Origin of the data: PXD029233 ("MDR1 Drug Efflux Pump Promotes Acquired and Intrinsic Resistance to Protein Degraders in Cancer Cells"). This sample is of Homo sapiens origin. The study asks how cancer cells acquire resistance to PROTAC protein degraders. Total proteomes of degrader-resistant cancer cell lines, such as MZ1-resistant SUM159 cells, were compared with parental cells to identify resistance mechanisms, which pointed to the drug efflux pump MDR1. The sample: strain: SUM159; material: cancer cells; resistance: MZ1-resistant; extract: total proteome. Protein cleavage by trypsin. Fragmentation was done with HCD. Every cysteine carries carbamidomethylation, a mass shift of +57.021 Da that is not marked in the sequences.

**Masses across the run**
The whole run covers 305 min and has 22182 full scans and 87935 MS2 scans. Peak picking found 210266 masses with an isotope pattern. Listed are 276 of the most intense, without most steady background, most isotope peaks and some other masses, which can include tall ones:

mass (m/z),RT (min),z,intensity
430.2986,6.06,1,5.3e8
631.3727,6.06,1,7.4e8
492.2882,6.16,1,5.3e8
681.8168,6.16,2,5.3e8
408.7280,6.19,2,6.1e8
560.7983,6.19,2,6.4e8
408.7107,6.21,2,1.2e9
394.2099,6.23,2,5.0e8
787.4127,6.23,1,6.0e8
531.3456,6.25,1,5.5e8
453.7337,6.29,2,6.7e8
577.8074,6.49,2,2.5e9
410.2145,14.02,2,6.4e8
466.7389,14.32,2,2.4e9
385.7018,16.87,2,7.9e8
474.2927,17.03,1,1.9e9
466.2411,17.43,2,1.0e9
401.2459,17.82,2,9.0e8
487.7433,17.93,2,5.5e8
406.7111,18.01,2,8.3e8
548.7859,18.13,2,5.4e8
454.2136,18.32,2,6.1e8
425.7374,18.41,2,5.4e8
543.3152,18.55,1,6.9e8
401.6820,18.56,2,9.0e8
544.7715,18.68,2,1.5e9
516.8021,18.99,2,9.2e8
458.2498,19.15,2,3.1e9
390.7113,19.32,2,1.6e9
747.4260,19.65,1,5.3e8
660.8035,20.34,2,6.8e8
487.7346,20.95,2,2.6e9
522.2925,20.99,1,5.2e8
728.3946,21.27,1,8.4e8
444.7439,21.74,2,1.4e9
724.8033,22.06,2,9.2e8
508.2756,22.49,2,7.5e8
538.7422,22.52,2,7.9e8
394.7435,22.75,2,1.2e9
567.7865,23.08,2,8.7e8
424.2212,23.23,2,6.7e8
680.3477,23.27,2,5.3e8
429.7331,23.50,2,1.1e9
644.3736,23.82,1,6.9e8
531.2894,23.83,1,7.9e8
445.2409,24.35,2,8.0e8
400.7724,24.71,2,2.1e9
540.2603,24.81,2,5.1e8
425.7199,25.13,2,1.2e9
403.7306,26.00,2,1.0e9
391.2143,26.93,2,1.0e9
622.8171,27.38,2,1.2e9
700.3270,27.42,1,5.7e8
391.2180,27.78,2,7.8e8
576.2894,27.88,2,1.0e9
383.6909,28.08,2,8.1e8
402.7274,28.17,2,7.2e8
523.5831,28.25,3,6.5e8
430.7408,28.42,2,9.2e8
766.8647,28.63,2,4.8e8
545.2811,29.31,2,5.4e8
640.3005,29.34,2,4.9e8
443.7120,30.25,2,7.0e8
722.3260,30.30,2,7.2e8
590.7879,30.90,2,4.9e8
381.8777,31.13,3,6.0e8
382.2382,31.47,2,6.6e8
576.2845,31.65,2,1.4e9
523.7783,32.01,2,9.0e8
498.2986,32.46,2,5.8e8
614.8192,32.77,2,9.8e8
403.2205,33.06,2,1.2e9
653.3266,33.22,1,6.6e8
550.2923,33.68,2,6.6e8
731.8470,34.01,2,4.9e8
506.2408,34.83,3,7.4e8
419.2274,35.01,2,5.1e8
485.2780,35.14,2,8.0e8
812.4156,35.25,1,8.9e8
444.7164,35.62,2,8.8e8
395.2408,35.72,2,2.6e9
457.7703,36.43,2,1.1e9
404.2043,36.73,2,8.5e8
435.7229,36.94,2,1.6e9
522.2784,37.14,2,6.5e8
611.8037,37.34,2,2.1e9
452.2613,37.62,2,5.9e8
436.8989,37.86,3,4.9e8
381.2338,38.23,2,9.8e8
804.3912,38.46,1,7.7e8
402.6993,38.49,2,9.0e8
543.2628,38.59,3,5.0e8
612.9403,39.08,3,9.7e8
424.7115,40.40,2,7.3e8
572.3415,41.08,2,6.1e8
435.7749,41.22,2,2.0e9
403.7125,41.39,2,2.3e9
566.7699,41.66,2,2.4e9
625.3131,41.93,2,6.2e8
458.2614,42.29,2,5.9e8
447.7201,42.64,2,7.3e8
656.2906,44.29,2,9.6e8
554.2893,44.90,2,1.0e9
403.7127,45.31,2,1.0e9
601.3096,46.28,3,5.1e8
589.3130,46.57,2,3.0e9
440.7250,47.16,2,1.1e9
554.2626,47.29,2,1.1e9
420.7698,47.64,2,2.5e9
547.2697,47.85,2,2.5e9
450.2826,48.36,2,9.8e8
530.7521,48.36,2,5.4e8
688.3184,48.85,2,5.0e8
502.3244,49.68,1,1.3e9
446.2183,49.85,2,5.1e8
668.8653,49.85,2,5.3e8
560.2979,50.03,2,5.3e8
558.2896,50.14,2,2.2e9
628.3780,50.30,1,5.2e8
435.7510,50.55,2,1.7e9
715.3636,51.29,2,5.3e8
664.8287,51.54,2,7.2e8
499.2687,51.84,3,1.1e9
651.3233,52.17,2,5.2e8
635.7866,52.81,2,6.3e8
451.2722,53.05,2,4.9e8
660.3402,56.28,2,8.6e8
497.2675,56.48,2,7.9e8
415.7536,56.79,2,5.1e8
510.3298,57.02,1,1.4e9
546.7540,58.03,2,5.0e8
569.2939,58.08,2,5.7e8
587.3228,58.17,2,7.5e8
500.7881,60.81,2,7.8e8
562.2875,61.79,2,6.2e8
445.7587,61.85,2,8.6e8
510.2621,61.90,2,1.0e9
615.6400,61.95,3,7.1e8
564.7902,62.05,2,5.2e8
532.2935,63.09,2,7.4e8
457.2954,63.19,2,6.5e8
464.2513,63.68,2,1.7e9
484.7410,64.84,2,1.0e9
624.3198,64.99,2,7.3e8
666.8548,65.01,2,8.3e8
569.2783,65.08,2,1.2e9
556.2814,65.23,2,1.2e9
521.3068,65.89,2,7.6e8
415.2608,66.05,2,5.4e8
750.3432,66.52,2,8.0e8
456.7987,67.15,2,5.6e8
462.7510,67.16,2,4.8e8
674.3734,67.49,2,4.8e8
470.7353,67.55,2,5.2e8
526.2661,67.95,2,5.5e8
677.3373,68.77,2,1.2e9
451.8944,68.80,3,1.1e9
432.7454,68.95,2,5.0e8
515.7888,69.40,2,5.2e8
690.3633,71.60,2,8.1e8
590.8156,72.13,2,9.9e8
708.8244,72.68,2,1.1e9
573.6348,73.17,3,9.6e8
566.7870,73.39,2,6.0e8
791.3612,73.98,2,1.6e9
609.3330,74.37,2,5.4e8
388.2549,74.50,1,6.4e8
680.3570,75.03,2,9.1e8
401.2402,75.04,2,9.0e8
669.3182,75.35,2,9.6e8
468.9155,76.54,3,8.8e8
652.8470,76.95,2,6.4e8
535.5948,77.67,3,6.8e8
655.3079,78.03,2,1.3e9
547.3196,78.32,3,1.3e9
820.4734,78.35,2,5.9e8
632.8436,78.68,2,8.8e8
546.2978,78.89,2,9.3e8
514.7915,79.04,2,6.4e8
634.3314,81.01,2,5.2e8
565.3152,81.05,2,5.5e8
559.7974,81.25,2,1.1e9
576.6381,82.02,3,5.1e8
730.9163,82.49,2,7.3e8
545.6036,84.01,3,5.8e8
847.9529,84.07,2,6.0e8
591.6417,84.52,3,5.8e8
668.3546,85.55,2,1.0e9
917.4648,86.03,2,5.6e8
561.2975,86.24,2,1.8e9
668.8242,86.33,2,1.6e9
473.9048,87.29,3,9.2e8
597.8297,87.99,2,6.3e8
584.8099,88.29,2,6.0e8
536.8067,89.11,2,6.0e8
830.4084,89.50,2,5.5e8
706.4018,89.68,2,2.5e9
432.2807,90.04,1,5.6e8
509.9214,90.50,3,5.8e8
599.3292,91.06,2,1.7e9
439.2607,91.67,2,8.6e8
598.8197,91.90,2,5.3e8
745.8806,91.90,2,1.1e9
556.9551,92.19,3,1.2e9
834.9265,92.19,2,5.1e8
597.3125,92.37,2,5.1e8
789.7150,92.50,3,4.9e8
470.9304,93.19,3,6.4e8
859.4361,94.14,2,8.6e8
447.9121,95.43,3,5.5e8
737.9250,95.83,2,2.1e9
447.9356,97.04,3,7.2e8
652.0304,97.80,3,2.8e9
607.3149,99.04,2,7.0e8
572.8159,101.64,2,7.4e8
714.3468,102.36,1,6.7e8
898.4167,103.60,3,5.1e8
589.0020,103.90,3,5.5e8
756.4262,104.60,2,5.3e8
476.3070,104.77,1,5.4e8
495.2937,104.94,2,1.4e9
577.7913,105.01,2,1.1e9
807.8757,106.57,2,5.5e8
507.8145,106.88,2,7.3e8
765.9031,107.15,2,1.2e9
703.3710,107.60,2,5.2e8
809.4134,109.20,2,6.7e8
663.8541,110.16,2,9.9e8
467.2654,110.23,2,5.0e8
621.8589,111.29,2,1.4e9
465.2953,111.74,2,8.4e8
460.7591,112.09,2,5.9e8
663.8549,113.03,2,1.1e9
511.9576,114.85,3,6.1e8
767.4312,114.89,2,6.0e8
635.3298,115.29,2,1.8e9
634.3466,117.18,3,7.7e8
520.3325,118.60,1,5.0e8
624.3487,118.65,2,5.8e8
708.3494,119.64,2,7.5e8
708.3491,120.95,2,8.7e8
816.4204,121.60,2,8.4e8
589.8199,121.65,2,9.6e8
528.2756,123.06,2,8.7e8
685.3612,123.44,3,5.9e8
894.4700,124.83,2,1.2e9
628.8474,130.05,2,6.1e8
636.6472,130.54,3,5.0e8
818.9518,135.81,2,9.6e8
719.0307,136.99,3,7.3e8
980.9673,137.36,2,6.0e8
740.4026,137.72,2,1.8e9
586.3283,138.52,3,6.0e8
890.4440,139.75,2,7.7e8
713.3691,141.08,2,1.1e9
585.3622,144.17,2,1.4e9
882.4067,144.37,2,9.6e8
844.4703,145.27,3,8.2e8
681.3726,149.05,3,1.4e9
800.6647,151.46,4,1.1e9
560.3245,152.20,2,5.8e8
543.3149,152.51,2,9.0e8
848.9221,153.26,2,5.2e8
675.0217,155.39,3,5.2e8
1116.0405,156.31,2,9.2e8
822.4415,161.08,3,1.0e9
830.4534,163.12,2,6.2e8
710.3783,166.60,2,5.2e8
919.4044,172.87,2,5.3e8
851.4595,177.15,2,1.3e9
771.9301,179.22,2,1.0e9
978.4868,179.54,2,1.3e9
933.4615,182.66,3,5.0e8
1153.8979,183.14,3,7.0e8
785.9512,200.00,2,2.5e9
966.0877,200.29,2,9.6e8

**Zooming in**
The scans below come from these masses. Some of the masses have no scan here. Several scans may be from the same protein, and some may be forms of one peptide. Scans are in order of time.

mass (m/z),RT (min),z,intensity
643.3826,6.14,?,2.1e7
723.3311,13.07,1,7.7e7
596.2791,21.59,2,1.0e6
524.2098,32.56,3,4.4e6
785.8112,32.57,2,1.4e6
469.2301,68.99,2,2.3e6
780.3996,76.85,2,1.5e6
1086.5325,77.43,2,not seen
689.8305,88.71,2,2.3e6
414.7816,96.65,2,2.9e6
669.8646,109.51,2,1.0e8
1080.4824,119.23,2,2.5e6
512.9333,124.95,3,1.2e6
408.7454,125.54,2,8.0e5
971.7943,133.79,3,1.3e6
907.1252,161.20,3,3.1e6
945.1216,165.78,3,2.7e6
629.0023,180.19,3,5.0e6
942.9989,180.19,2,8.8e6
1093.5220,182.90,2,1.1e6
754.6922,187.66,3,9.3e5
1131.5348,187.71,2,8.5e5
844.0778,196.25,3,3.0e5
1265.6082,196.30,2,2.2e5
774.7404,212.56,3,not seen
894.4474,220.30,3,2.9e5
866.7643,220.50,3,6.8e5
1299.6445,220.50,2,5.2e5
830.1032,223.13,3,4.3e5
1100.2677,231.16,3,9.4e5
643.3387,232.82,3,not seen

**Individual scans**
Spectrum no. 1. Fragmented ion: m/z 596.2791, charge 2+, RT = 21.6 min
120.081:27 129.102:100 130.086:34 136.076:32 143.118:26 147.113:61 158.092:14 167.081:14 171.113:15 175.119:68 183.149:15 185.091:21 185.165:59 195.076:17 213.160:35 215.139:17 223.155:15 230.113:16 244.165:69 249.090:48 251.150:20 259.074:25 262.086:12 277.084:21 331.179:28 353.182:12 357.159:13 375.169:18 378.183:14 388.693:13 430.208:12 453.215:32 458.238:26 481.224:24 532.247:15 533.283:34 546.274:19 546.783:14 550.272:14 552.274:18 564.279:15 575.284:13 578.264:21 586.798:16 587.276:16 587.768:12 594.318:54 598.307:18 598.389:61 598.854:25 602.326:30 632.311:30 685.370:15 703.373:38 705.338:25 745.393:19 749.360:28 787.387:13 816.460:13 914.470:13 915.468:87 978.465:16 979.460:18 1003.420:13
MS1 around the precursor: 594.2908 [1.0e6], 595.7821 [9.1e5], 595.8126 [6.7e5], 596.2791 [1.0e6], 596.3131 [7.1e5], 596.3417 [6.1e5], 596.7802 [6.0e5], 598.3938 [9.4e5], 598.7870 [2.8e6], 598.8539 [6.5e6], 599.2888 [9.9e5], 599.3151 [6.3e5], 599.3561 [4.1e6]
Fragment assignments:
147.113 → y1
378.183 → y3
705.338 → y6
915.468 → y8
458.238 → y8^2
277.084 → b2
129.102 → y1-H2O
130.086 → y1-NH3
259.074 → b2-H2O
249.090 → a2
564.279 → parent-CH4SO^2
587.276 → parent-H2O^2
587.768 → parent-NH3^2
Peptide: M[+15.9949]EPLNNVCAK (confidence 0.90)

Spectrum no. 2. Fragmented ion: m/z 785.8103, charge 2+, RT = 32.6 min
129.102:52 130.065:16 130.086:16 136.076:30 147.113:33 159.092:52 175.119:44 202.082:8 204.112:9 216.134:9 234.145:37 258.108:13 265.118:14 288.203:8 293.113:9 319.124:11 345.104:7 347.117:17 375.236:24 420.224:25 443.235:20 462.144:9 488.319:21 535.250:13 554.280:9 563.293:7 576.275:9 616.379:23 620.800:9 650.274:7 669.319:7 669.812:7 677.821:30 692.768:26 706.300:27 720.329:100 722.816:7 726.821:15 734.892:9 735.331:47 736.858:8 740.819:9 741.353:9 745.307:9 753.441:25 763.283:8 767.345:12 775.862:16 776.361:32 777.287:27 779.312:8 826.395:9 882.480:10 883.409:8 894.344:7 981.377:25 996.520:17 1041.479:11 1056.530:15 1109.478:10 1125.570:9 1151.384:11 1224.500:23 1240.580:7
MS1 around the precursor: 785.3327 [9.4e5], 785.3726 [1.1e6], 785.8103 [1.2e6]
Fragment assignments:
147.113 → y1
234.145 → y2
420.224 → y3
535.250 → y4
650.274 → y5
779.312 → y6
894.344 → y7
981.377 → y8
1109.478 → y9
1224.500 → y10
692.768 → y11^2
347.117 → b2
462.144 → b3
1151.384 → b9
129.102 → y1-H2O
130.086 → y1-NH3
216.134 → y2-H2O
319.124 → a2
777.287 → parent-NH3^2
159.092 → imm(W)
Peptide: WCDKSDEDDWSK (confidence 0.99)

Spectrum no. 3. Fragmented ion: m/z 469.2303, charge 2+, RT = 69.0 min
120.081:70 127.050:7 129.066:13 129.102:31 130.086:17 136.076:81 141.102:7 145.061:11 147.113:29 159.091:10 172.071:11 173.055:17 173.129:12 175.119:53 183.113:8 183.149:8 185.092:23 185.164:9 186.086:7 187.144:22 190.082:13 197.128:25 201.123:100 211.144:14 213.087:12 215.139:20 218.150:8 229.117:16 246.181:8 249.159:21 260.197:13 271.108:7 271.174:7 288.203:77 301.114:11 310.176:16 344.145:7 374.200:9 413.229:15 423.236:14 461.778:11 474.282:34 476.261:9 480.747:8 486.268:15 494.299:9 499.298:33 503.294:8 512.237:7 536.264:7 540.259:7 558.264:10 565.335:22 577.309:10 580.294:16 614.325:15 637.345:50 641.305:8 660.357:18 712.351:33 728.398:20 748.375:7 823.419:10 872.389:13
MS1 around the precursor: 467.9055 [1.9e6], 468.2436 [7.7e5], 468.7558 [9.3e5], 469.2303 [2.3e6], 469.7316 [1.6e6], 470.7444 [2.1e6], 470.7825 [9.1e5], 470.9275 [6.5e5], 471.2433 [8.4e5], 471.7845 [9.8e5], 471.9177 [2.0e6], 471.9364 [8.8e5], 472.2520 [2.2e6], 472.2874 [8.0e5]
Fragment assignments:
175.119 → y1
288.203 → y2
474.282 → y3
637.345 → y4
173.055 → b2
301.114 → b3
271.174 → y2-NH3
748.375 → y5-NH3
145.061 → a2
136.076 → imm(Y)
159.091 → imm(W)
Peptide: DGQYWIR (confidence 0.99)
Likely co-fragmented peptide: RISEQFTAM[+15.9949]FR, 3+, precursor 467.90. Ions: b4 486.268, y4 540.259, b5 614.325, y5 641.305

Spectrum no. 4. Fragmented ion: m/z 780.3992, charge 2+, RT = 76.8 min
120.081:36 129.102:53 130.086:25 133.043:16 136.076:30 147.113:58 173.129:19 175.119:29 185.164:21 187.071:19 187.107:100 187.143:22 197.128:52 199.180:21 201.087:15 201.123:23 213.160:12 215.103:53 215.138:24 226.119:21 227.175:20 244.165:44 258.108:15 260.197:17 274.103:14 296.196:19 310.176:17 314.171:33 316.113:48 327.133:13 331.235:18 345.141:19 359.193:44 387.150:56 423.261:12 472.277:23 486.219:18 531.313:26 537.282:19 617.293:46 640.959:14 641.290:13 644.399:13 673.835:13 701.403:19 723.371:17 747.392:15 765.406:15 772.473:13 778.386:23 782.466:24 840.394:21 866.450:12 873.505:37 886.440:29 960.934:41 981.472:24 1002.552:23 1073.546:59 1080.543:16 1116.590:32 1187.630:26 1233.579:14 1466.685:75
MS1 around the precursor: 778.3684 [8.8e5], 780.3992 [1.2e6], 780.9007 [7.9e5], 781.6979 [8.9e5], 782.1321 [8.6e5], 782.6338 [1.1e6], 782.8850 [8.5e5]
Fragment assignments:
147.113 → y1
260.197 → y2
331.235 → y3
531.313 → y5
644.399 → y6
873.505 → y8
1002.552 → y9
1116.590 → y10
1187.630 → y11
187.107 → b2
129.102 → y1-H2O
130.086 → y1-NH3
226.119 → b3-H2O
258.108 → int GEA
274.103 → int SGE
314.171 → int IAE
327.133 → int NET-H2O
345.141 → int NET
Peptide: VSGEANETQIAEALK (confidence 0.99)

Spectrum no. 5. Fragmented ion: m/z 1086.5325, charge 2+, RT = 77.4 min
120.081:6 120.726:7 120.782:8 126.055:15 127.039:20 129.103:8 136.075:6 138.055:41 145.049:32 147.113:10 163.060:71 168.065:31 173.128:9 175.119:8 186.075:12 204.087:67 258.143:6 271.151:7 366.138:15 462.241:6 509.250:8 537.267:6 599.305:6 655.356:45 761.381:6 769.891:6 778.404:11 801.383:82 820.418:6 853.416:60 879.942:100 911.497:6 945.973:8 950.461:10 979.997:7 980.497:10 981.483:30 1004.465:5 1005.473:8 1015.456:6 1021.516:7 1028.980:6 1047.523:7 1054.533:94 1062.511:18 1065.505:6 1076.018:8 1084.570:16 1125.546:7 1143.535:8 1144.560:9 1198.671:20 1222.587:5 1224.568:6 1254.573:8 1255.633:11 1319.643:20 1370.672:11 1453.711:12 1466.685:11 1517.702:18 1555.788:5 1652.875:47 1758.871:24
Fragment assignments:
147.113 → y1
655.356 → y5
1125.546 → y9
1222.587 → y10
1319.643 → y11
271.151 → b3
853.416 → b8
950.461 → b9
1047.523 → b10
1144.560 → b11
1370.672 → b13
1517.702 → b14
129.103 → y1-H2O
258.143 → y2-NH3
1453.711 → b14-CH4SO
1004.465 → b18-H2O^2
1054.533 → parent-CH4SO^2
Peptide: GGRPNEIEPPPPEM[+15.9949]PPWQK (confidence 0.90)

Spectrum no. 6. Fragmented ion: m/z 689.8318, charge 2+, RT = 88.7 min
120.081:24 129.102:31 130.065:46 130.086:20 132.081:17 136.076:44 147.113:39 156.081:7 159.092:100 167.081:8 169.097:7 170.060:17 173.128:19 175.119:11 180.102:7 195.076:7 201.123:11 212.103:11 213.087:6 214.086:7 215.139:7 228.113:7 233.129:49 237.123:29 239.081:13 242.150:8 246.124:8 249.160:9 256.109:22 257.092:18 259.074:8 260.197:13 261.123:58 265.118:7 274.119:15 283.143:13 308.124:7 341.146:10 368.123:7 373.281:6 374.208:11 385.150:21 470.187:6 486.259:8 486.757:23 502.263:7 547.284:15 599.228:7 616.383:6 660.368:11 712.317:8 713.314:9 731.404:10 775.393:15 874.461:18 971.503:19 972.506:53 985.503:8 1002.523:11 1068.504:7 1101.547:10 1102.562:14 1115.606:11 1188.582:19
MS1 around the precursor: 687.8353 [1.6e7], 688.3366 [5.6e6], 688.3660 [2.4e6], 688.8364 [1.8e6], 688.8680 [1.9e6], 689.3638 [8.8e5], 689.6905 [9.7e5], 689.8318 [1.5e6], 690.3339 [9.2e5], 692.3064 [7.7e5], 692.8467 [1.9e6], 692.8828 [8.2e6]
Fragment assignments:
175.119 → y1
616.383 → y5
731.404 → y6
1102.562 → y9
213.087 → b2-CH4SO
259.074 → b2-H2O
Peptide: EM[+15.9949]EELDTLNIR (confidence 0.70); or M[+15.9949]VEEVDGRATQK (confidence 0.10)
Another sequence also explains some of the peaks.

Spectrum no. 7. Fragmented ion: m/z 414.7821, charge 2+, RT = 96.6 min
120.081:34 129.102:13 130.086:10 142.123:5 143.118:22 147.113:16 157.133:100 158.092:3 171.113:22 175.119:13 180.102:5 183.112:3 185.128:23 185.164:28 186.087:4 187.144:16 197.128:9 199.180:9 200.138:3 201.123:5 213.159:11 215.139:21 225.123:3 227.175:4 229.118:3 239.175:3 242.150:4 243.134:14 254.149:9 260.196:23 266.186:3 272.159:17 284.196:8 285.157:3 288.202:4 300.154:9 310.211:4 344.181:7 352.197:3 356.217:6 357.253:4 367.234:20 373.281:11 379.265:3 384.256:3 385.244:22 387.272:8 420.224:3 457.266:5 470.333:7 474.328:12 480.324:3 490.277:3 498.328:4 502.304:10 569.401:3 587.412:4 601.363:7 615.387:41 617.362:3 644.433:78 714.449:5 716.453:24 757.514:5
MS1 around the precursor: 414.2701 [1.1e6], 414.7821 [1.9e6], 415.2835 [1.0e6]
Fragment assignments:
147.113 → y1
260.196 → y2
373.281 → y3
474.328 → y4
587.412 → y5
644.433 → y6
757.514 → y7
379.265 → y7^2
185.128 → b2
242.150 → b3
129.102 → y1-H2O
130.086 → y1-NH3
569.401 → y5-H2O
157.133 → a2
254.149 → int GIT-H2O
272.159 → int GIT
284.196 → int LGI
385.244 → int LGIT
Peptide: ALGITLIK (confidence 0.99)

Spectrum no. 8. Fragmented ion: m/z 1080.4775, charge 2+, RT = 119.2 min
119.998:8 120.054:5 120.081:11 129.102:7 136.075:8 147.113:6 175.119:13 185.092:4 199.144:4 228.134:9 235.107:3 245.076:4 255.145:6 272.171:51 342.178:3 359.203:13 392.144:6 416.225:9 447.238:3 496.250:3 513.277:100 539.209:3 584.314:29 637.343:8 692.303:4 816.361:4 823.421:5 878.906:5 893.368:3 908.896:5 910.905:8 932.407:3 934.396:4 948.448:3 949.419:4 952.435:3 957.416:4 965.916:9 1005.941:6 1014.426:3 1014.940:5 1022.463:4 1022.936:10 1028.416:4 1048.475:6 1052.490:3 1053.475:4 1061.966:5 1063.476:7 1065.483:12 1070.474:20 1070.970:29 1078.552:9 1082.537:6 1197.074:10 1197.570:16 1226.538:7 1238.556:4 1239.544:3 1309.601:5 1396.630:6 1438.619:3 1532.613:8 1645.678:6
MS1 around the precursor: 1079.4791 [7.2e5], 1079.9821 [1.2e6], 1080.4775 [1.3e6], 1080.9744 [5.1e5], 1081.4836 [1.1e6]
Fragment assignments:
147.113 → y1
447.238 → y3
910.905 → y14^2
952.435 → b8
129.102 → y1-H2O
878.906 → y14-CH4SO^2
692.303 → b6-H2O
1048.475 → b9-H2O
136.075 → imm(Y)
Peptide: [-17.0265]-QEVPSWLENM[+15.9949]AYEHHYK (confidence 0.90)

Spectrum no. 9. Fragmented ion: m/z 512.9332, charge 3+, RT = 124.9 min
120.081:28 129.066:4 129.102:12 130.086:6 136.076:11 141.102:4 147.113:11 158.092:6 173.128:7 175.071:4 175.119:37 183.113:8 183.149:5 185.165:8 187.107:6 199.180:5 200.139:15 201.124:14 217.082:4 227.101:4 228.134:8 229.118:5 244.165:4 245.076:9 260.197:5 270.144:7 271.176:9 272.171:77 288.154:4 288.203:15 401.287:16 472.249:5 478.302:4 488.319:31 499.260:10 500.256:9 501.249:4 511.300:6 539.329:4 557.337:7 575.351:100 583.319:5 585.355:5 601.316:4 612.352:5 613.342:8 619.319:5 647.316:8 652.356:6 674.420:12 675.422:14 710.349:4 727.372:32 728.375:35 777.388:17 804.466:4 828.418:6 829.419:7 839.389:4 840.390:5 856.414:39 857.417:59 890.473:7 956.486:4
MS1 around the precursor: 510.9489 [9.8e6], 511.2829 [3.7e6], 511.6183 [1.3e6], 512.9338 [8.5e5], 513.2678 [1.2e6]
Fragment assignments:
175.119 → y1
272.171 → y2
647.316 → y5
472.249 → b4
619.319 → b5
777.388 → b7
890.473 → b8
158.092 → y1-NH3
583.319 → y5-CH4SO
120.081 → imm(F)
Peptide: DRSIFTGLM[+15.9949]IDPR (confidence 0.99)

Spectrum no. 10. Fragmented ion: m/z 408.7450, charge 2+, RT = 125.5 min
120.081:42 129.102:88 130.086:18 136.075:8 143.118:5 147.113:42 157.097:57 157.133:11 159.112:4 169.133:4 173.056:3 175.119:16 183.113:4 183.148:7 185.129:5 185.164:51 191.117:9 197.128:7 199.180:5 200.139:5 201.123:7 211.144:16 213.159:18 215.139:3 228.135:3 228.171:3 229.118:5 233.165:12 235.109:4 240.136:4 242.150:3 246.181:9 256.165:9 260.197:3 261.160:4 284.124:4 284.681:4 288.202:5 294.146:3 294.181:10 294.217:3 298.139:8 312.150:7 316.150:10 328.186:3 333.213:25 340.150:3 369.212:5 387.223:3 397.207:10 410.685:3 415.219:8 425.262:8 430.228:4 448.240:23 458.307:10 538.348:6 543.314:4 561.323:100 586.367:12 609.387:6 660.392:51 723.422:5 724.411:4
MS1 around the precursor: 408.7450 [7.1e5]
Fragment assignments:
147.113 → y1
246.181 → y2
333.213 → y3
448.240 → y4
561.323 → y5
660.392 → y6
157.097 → b2
256.165 → b3
130.086 → y1-NH3
430.228 → y4-H2O
543.314 → y5-H2O
129.102 → a2
228.171 → a3
185.164 → int VL-CO
201.123 → int LD-CO
213.159 → int VL
229.118 → int LD
298.139 → int LDS-H2O
316.150 → int LDS
328.186 → int VLD
415.219 → int VLDS
Peptide: GVVLDSVK (confidence 0.99)

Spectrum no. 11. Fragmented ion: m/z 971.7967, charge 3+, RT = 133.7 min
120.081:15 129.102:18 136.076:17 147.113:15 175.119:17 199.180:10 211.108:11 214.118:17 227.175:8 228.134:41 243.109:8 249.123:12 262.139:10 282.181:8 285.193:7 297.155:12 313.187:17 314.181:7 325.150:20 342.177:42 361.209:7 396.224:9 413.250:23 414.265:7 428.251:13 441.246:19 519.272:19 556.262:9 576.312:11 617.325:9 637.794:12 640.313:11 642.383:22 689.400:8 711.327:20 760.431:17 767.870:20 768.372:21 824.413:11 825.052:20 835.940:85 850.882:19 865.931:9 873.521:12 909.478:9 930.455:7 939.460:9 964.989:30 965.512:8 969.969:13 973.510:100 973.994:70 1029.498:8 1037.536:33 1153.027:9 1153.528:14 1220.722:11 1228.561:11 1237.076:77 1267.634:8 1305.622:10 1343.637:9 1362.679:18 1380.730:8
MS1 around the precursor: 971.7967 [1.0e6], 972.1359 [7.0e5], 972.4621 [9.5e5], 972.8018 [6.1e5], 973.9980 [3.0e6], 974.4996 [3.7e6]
Fragment assignments:
175.119 → y1
576.312 → y5
689.400 → y6
760.431 → y7
873.521 → y8
1220.722 → y11
1380.730 → y12
1153.027 → y20^2
1237.076 → y22^2
1343.637 → y25^2
228.134 → b2
342.177 → b4
441.246 → b5
428.251 → y8-H2O^2
1228.561 → y22-NH3^2
211.108 → b2-NH3
325.150 → b4-NH3
314.181 → a4
413.250 → a5
214.118 → int GGV
243.109 → int QGG
136.076 → imm(Y)
1153.528 → y20^2 isotope
Peptide: VQGGVPAGSDEYEDECPHLIALSSLNR (confidence 0.90)

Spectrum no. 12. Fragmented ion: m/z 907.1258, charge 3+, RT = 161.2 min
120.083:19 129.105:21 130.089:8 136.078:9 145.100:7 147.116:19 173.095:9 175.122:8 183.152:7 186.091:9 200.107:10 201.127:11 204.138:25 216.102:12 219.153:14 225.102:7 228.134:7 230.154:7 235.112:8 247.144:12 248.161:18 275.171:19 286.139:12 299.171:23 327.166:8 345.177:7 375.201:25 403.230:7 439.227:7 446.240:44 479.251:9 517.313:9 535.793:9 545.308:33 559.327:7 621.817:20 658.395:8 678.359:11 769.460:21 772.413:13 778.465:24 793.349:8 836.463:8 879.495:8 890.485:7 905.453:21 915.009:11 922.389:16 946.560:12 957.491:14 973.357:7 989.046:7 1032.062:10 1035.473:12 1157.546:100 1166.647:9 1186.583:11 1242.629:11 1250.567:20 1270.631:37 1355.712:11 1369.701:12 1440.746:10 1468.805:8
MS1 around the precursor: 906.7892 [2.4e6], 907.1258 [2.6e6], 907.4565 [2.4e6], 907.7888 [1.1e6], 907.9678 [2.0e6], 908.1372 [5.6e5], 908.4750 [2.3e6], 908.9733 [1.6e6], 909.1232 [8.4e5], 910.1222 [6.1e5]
Fragment assignments:
175.122 → y1
375.201 → y3
446.240 → y4
1355.712 → y11
678.359 → y11^2
1468.805 → y12
1242.629 → y21^2
235.112 → b2
1250.567 → b11
120.083 → imm(F)
Peptide: FSFSPEPTLEDIRRLHAEFAAER as its M+1 isotope (confidence 0.30)

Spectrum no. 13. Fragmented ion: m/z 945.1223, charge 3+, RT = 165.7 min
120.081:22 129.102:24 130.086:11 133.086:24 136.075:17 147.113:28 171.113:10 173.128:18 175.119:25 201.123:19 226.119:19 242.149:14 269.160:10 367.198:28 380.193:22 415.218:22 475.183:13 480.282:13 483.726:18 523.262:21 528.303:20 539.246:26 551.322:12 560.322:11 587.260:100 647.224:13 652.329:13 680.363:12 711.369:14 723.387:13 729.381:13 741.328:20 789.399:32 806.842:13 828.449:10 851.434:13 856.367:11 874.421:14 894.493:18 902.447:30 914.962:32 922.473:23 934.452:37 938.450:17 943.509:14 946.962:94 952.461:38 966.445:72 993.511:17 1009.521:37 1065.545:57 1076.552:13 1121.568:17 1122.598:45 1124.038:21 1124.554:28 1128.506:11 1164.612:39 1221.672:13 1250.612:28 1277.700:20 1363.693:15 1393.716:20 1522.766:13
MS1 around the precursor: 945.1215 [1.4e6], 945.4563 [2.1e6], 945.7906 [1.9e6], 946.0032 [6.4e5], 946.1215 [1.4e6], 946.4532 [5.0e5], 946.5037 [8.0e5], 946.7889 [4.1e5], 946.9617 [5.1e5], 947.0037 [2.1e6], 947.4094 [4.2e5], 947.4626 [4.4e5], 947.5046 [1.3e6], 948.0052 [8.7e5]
Fragment assignments:
147.113 → y1
367.198 → y3
480.282 → y4
551.322 → y5
680.363 → y6
894.493 → y8
1009.521 → y9
1122.598 → y10
1221.672 → y11
1393.716 → y13
1522.766 → y14
934.452 → y17^2
1124.038 → y21^2
587.260 → b5
741.328 → b7
966.445 → b9
483.726 → b9^2
806.842 → b15^2
856.367 → b16^2
129.102 → y1-H2O
130.086 → y1-NH3
523.262 → b5-CH4SO
902.447 → b9-CH4SO
938.450 → a9
242.149 → int ALG
380.193 → int PGPQ
415.218 → int TLEA
475.183 → int PTM[+15.9949]E
136.075 → imm(Y)
Peptide: M[+15.9949]RGPEPGPQPTM[+15.9949]EGDVLDTLEALGYK (confidence 0.99)

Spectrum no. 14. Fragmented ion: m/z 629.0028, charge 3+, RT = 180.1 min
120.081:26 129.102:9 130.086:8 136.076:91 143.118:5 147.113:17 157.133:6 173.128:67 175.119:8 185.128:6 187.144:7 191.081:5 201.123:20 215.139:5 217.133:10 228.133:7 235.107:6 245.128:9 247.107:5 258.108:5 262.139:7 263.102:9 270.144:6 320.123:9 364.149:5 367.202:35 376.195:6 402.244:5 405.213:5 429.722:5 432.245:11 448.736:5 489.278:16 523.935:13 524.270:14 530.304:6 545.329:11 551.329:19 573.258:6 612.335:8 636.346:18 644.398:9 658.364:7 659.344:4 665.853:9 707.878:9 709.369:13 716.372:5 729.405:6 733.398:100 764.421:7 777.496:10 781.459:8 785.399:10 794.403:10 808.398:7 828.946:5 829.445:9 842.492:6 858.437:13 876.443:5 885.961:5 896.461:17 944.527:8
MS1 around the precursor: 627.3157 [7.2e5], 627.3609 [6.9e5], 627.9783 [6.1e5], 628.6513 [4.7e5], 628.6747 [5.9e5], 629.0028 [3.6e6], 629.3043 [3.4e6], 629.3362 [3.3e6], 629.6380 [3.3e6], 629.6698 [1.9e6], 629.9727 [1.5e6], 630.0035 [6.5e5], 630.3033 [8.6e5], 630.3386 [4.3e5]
Fragment assignments:
175.119 → y1
376.195 → y3
489.278 → y4
636.346 → y5
733.398 → y6
367.202 → y6^2
896.461 → y7
448.736 → y7^2
185.128 → b2
612.335 → b6
876.443 → b8
716.372 → y6-NH3
858.437 → b8-H2O
157.133 → a2
187.144 → int TL-CO
215.139 → int TL
217.133 → int PF-CO
228.133 → int IN
245.128 → int PF
258.108 → int QE
120.081 → imm(F)
136.076 → imm(Y)
Peptide: LAQEGIYTLYPFINSR (confidence 0.99)

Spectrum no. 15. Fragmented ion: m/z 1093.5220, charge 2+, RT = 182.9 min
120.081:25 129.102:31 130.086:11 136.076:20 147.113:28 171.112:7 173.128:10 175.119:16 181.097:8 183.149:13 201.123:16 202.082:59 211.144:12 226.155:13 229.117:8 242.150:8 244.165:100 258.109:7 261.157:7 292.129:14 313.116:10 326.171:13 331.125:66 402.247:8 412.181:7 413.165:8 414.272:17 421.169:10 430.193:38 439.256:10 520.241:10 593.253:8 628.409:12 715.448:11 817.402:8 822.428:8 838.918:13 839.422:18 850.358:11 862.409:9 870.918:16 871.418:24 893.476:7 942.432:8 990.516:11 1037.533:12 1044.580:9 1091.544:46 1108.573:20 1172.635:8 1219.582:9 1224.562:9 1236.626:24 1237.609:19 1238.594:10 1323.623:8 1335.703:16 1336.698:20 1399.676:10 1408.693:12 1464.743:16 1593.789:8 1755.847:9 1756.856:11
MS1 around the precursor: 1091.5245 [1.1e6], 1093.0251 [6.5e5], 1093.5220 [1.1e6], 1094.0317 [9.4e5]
Fragment assignments:
147.113 → y1
244.165 → y2
414.272 → y4
628.409 → y6
1037.533 → y9
1108.573 → y10
1236.626 → y11
1335.703 → y12
1464.743 → y13
1755.847 → y15
202.082 → b2
331.125 → b3
430.193 → b4
593.253 → b5
850.358 → b7
129.102 → y1-H2O
130.086 → y1-NH3
226.155 → y2-H2O
1091.544 → y10-NH3
1172.635 → y11-CH4SO
313.116 → b3-H2O
412.181 → b4-H2O
413.165 → b4-NH3
171.112 → int LG
183.149 → int IP-CO
201.123 → int EV-CO
211.144 → int IP
229.117 → int EV
258.109 → int QE
292.129 → int YQ
421.169 → int YQE
520.241 → int EVYQ
120.081 → imm(F)
136.076 → imm(Y)
1336.698 → y12 isotope
1756.856 → y15 isotope
Peptide: NSEVYQEVQAM[+15.9949]FDTLGIPK as its M+1 isotope (confidence 0.50); or NSEVYQ[+0.9840]EVQAM[+15.9949]FDTLGIPK (confidence 0.35); or NSEVYQEVQ[+0.9840]AM[+15.9949]FDTLGIPK (confidence 0.05)

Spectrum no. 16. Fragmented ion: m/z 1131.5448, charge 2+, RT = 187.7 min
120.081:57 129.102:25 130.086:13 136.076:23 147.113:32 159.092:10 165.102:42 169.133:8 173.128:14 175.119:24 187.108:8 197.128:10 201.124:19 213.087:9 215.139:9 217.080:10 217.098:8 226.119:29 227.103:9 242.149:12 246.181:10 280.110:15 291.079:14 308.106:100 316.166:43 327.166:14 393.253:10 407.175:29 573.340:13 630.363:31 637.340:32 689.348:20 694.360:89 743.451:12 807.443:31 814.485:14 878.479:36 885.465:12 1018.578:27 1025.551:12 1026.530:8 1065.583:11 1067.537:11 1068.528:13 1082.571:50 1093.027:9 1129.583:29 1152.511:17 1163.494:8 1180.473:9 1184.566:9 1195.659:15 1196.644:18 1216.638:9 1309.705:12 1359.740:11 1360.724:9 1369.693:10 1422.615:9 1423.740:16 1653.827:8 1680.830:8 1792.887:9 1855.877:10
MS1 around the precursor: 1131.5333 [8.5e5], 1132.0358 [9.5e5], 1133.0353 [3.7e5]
Fragment assignments:
147.113 → y1
246.181 → y2
393.253 → y3
637.340 → y5
694.360 → y6
807.443 → y7
878.479 → y8
1025.551 → y9
1082.571 → y10
1195.659 → y11
1309.705 → y12
1423.740 → y13
1653.827 → y15
1855.877 → y17
308.106 → b2
407.175 → b3
129.102 → y1-H2O
130.086 → y1-NH3
573.340 → y5-CH4SO
630.363 → y6-CH4SO
814.485 → y8-CH4SO
1018.578 → y10-CH4SO
1359.740 → y13-CH4SO
280.110 → a2
187.108 → int VS
242.149 → int ALG
120.081 → imm(F)
Peptide: FCVSDTENNLGFALGPM[+15.9949]FVK (confidence 0.90)

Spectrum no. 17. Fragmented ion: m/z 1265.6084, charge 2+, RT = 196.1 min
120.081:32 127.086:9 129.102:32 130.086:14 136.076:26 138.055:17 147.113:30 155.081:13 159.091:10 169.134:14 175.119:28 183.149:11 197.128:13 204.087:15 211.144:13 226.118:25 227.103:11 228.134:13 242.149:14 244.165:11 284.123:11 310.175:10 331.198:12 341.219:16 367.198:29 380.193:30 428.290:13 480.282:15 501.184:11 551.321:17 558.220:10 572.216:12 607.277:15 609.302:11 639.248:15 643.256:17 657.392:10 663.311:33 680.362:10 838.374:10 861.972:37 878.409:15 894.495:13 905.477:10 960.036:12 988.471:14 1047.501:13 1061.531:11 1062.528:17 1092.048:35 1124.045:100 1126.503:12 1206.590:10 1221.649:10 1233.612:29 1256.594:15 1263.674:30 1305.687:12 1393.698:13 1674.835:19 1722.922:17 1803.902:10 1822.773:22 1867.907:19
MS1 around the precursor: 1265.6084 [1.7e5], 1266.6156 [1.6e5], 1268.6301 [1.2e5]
Compared with scan 13, the neutral mass is about 303.14 Da lighter. Shared peaks include scan 13's y1, y3, y4, y5, y6, y8 and y21^2. Shifted by that mass: that scan's b5 to 284.123 (b3 here), b9 to 663.311 (b7 here).
Fragment assignments:
147.113 → y1
310.175 → y2
367.198 → y3
480.282 → y4
551.321 → y5
680.362 → y6
894.495 → y8
1867.907 → y17
1124.045 → y21^2
155.081 → b2
284.123 → b3
663.311 → b7
129.102 → y1-H2O
130.086 → y1-NH3
1803.902 → y17-CH4SO
1092.048 → y21-CH4SO^2
127.086 → a2
1233.612 → parent-CH4SO^2
1256.594 → parent-H2O^2
242.149 → int ALG
380.193 → int PGPQ
136.076 → imm(Y)
Peptide: GPEPGPQPTM[+15.9949]EGDVLDTLEALGYK (confidence 0.99)

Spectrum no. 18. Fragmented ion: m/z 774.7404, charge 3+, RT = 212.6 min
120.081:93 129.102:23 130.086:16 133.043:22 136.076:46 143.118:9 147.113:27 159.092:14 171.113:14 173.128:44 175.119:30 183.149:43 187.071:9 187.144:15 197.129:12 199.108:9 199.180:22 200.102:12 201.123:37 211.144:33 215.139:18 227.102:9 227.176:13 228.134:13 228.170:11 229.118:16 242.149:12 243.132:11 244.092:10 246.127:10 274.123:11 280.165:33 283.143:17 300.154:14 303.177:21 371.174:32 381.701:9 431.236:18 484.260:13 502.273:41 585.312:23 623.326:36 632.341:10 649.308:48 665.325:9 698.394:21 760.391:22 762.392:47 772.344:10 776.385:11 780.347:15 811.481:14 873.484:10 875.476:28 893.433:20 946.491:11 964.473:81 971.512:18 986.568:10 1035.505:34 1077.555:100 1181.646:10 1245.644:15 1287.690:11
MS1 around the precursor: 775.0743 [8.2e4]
Fragment assignments:
175.119 → y1
303.177 → y2
431.236 → y3
502.273 → y4
649.308 → y5
762.392 → y6
381.701 → y6^2
875.476 → y7
1035.505 → y8
1245.644 → y10
623.326 → y10^2
187.071 → b2
300.154 → b3
665.325 → b6
780.347 → b7
893.433 → b8
964.473 → b9
1077.555 → b10
1287.690 → b12
946.491 → b17^2
484.260 → y4-H2O
585.312 → y5-CH4SO
698.394 → y6-CH4SO
811.481 → y7-CH4SO
971.512 → y8-CH4SO
1181.646 → y10-CH4SO
183.149 → int LP-CO
199.180 → int LL-CO
200.102 → int AQ
201.123 → int LD-CO
211.144 → int LP
227.176 → int LL
229.118 → int LD
246.127 → int LC-CO
274.123 → int LC
371.174 → int PLC
133.043 → imm(C(cam))
Peptide: DALLDHDLALPLCLLM[+15.9949]AQQR (confidence 0.99)

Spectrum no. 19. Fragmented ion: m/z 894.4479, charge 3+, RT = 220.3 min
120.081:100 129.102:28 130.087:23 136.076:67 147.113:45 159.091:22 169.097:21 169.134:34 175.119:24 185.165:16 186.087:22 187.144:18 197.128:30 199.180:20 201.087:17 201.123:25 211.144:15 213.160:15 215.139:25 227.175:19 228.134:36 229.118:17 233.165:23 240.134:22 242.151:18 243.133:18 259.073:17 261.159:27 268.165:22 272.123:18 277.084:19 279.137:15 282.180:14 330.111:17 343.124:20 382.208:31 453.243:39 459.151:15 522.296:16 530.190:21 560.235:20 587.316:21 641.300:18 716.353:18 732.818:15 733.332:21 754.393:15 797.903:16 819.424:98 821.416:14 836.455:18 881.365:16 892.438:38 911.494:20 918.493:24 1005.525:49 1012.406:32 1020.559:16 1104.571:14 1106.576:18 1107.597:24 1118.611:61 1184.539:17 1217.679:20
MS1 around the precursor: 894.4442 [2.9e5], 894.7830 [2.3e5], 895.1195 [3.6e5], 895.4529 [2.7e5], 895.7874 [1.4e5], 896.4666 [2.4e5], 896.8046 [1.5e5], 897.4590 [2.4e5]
Fragment assignments:
147.113 → y1
522.296 → y4
819.424 → y7
918.493 → y8
1005.525 → y9
1118.611 → y10
1217.679 → y11
277.084 → b2
881.365 → b8
1012.406 → b9
129.102 → y1-H2O
130.087 → y1-NH3
259.073 → b2-H2O
330.111 → b3-H2O
459.151 → b4-H2O
530.190 → b5-H2O
268.165 → int PVA
272.123 → int AEA
382.208 → int PVAN
453.243 → int PVANA
560.235 → int PAEFD
120.081 → imm(F)
136.076 → imm(Y)
Peptide: EM[+15.9949]AEAYLGMPVANAVISVPAEFDLK (confidence 0.90)

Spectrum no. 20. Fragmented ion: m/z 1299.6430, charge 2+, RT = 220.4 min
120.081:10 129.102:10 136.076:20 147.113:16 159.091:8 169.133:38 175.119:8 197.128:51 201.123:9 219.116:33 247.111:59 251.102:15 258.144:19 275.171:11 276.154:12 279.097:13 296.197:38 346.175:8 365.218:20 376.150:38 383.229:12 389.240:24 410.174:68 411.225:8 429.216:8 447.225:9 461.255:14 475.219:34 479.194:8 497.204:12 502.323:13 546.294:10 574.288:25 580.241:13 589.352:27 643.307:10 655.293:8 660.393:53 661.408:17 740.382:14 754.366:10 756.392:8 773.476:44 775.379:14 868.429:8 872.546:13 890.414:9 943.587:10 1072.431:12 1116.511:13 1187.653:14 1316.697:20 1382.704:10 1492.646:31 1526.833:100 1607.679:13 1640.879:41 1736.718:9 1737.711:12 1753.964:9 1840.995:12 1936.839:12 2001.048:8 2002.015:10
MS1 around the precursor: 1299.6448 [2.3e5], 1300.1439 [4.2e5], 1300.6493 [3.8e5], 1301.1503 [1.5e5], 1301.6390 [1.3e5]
Fragment assignments:
147.113 → y1
276.154 → y2
389.240 → y3
502.323 → y4
589.352 → y5
660.393 → y6
773.476 → y7
872.546 → y8
943.587 → y9
1187.653 → y11
1316.697 → y12
1526.833 → y14
1640.879 → y15
1753.964 → y16
1840.995 → y17
247.111 → b2
410.174 → b3
497.204 → b4
129.102 → y1-H2O
258.144 → y2-H2O
346.175 → b3-CH4SO
479.194 → b4-H2O
580.241 → b5-H2O
219.116 → a2
201.123 → int SL
251.102 → int YS
655.293 → int PIEDEA
136.076 → imm(Y)
Peptide: M[+15.9949]VYSTCSLNPIEDEAVIASLLEK (confidence 0.99)

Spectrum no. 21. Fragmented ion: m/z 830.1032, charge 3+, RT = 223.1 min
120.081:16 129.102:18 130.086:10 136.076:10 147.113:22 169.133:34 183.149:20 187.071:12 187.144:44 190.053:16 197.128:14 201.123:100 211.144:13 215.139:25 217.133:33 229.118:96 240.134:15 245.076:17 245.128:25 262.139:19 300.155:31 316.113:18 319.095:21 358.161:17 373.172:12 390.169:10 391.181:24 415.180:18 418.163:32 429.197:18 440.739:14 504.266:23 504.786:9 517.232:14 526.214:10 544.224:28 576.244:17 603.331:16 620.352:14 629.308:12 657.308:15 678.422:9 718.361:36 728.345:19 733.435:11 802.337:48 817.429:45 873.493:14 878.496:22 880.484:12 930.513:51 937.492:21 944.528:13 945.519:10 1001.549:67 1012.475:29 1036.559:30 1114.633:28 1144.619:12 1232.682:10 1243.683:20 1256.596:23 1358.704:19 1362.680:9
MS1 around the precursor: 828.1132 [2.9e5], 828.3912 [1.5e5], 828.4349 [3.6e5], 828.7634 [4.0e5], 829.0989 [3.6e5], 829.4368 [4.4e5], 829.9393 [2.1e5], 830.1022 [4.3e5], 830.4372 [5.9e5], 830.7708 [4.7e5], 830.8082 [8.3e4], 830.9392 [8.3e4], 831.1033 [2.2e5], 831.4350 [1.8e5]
Fragment assignments: -
Peptide: unknown

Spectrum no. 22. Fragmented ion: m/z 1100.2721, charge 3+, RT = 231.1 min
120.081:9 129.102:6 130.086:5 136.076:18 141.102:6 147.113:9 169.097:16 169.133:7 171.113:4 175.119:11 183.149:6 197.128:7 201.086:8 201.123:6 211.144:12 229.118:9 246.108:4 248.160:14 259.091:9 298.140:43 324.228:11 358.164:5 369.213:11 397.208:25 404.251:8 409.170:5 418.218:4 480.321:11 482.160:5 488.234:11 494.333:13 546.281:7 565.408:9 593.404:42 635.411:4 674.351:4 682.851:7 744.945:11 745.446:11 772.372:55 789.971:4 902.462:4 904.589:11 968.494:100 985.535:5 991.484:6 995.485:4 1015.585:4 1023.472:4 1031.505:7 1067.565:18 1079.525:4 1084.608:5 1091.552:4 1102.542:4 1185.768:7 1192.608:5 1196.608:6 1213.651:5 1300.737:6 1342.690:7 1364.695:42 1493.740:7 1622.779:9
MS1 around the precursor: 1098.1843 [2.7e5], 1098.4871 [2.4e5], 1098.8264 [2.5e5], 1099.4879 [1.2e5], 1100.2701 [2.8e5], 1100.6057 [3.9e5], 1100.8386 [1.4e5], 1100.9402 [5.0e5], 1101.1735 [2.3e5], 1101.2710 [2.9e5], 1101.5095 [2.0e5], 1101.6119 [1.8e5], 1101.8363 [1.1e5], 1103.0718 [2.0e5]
Fragment assignments:
175.119 → y1
418.218 → y3
546.281 → y4
772.372 → y6
968.494 → y8
1067.565 → y9
1196.608 → y10
1364.695 → y12
682.851 → y12^2
1493.740 → y13
1622.779 → y14
171.113 → b2
480.321 → b5
593.404 → b6
904.589 → b9
1185.768 → b12
565.408 → a6
141.102 → int PA-CO
169.097 → int PA
169.133 → int VP-CO
183.149 → int PL-CO
197.128 → int VP
201.086 → int AE
201.123 → int VE-CO
211.144 → int PL
229.118 → int VE
259.091 → int EE
298.140 → int EPA
324.228 → int PLL
358.164 → int VEE
397.208 → int PAEV
635.411 → int PLLPLT
136.076 → imm(Y)
Peptide: LGVPLLPLTPAIYTGAVEEPAEVPVPEQGWR (confidence 0.90)

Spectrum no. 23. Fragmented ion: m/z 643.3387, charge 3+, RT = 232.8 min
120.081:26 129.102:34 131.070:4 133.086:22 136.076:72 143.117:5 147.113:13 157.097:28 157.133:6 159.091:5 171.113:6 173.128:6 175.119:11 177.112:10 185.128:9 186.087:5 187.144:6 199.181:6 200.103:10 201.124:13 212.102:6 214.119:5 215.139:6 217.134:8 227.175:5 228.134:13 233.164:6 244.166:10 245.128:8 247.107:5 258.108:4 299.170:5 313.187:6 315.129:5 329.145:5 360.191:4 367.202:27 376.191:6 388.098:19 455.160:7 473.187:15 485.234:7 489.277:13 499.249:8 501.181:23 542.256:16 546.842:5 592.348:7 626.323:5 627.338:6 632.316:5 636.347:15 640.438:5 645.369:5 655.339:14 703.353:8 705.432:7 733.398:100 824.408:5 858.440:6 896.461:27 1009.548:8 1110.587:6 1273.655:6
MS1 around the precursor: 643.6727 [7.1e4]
Against scan 14, this peptide measures about 43.01 Da heavier. The peaks in common include that scan's y1, y3, y4, y5, y6, y6^2 and y7. Shifted by that mass: that scan's b2 to 228.134, b6 to 655.339.
Fragment assignments:
175.119 → y1
376.191 → y3
489.277 → y4
636.347 → y5
733.398 → y6
367.202 → y6^2
896.461 → y7
1009.548 → y8
1110.587 → y9
1273.655 → y10
157.097 → b1
228.134 → b2
485.234 → b4
542.256 → b5
655.339 → b6
129.102 → a1
143.117 → int GI-CO
171.113 → int GI
187.144 → int TL-CO
200.103 → int AQ
215.139 → int TL
217.134 → int PF-CO
245.128 → int PF
258.108 → int QE
315.129 → int QEG
329.145 → int AQE
120.081 → imm(F)
136.076 → imm(Y)
Peptide: [+43.0058]-LAQEGIYTLYPFINSR (confidence 0.90)

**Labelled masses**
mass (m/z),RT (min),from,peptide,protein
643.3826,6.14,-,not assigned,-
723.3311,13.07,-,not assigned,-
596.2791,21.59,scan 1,M[+15.9949]EPLNNVCAK,CLCC1
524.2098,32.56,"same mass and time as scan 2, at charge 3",WCDKSDEDDWSK,DDX3X
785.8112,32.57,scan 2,WCDKSDEDDWSK,DDX3X
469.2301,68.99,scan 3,DGQYWIR,ACSF3
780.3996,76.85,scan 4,VSGEANETQIAEALK,ZYG11B
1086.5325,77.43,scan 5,GGRPNEIEPPPPEM[+15.9949]PPWQK,FAM98B (or a close relative)
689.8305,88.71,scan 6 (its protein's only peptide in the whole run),EM[+15.9949]EELDTLNIR (uncertain),"DCAF6, if the peptide is right (rests on one peptide)"
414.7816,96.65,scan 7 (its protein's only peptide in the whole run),ALGITLIK,GPD1L (rests on one peptide)
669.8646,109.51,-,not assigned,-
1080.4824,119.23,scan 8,[-17.0265]-QEVPSWLENM[+15.9949]AYEHHYK,DDX3X (or a close relative)
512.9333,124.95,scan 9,DRSIFTGLM[+15.9949]IDPR,WDR75
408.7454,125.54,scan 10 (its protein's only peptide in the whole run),GVVLDSVK,REP15 (rests on one peptide)
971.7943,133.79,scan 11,VQGGVPAGSDEYEDECPHLIALSSLNR,RIOK2
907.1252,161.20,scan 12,FSFSPEPTLEDIRRLHAEFAAER as its M+1 isotope (only a guess),"DCTPP1, if the peptide is right"
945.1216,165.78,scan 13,M[+15.9949]RGPEPGPQPTM[+15.9949]EGDVLDTLEALGYK,FAM98B
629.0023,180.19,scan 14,LAQEGIYTLYPFINSR,NSUN2
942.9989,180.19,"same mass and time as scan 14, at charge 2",LAQEGIYTLYPFINSR,NSUN2
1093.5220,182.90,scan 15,NSEVYQEVQAM[+15.9949]FDTLGIPK as its M+1 isotope (modification uncertain),FAM98B
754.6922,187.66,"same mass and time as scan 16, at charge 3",FCVSDTENNLGFALGPM[+15.9949]FVK,ECE1
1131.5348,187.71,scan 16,FCVSDTENNLGFALGPM[+15.9949]FVK,ECE1
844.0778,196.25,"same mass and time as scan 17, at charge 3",GPEPGPQPTM[+15.9949]EGDVLDTLEALGYK,FAM98B
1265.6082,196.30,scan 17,GPEPGPQPTM[+15.9949]EGDVLDTLEALGYK,FAM98B
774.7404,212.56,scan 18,DALLDHDLALPLCLLM[+15.9949]AQQR,THOC2
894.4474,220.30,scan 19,EM[+15.9949]AEAYLGMPVANAVISVPAEFDLK,HSPA13
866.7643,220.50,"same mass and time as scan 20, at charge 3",M[+15.9949]VYSTCSLNPIEDEAVIASLLEK,NSUN2
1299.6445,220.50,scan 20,M[+15.9949]VYSTCSLNPIEDEAVIASLLEK,NSUN2
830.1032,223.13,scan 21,not assigned,-
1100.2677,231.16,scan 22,LGVPLLPLTPAIYTGAVEEPAEVPVPEQGWR,ACSF3
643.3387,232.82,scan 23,[+43.0058]-LAQEGIYTLYPFINSR,NSUN2

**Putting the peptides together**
- Scans 2 and 8: 2 peptides of ATP-dependent RNA helicase DDX3X (DDX3X, O00571). These scans cover residues 127-138 and 565-581 of its 662 residues. 1 of the peptides could also come from a close relative.
- Scans 3 and 22: 2 peptides of Malonate--CoA ligase ACSF3, mitochondrial (ACSF3, Q4G176). These scans cover residues 163-193 and 463-469 of its 576 residues.
- Scans 5, 13, 15 and 17: 4 peptides of Protein FAM98B (FAM98B, Q52LJ0). These scans cover residues 1-26, 143-161 and 309-327 of its 433 residues. 1 of the peptides could also come from a close relative.
- Scans 14, 20 and 23: 2 peptides of RNA cytosine C(5)-methyltransferase NSUN2 (NSUN2, Q08J23). These scans cover residues 316-338 and 603-618 of its 767 residues.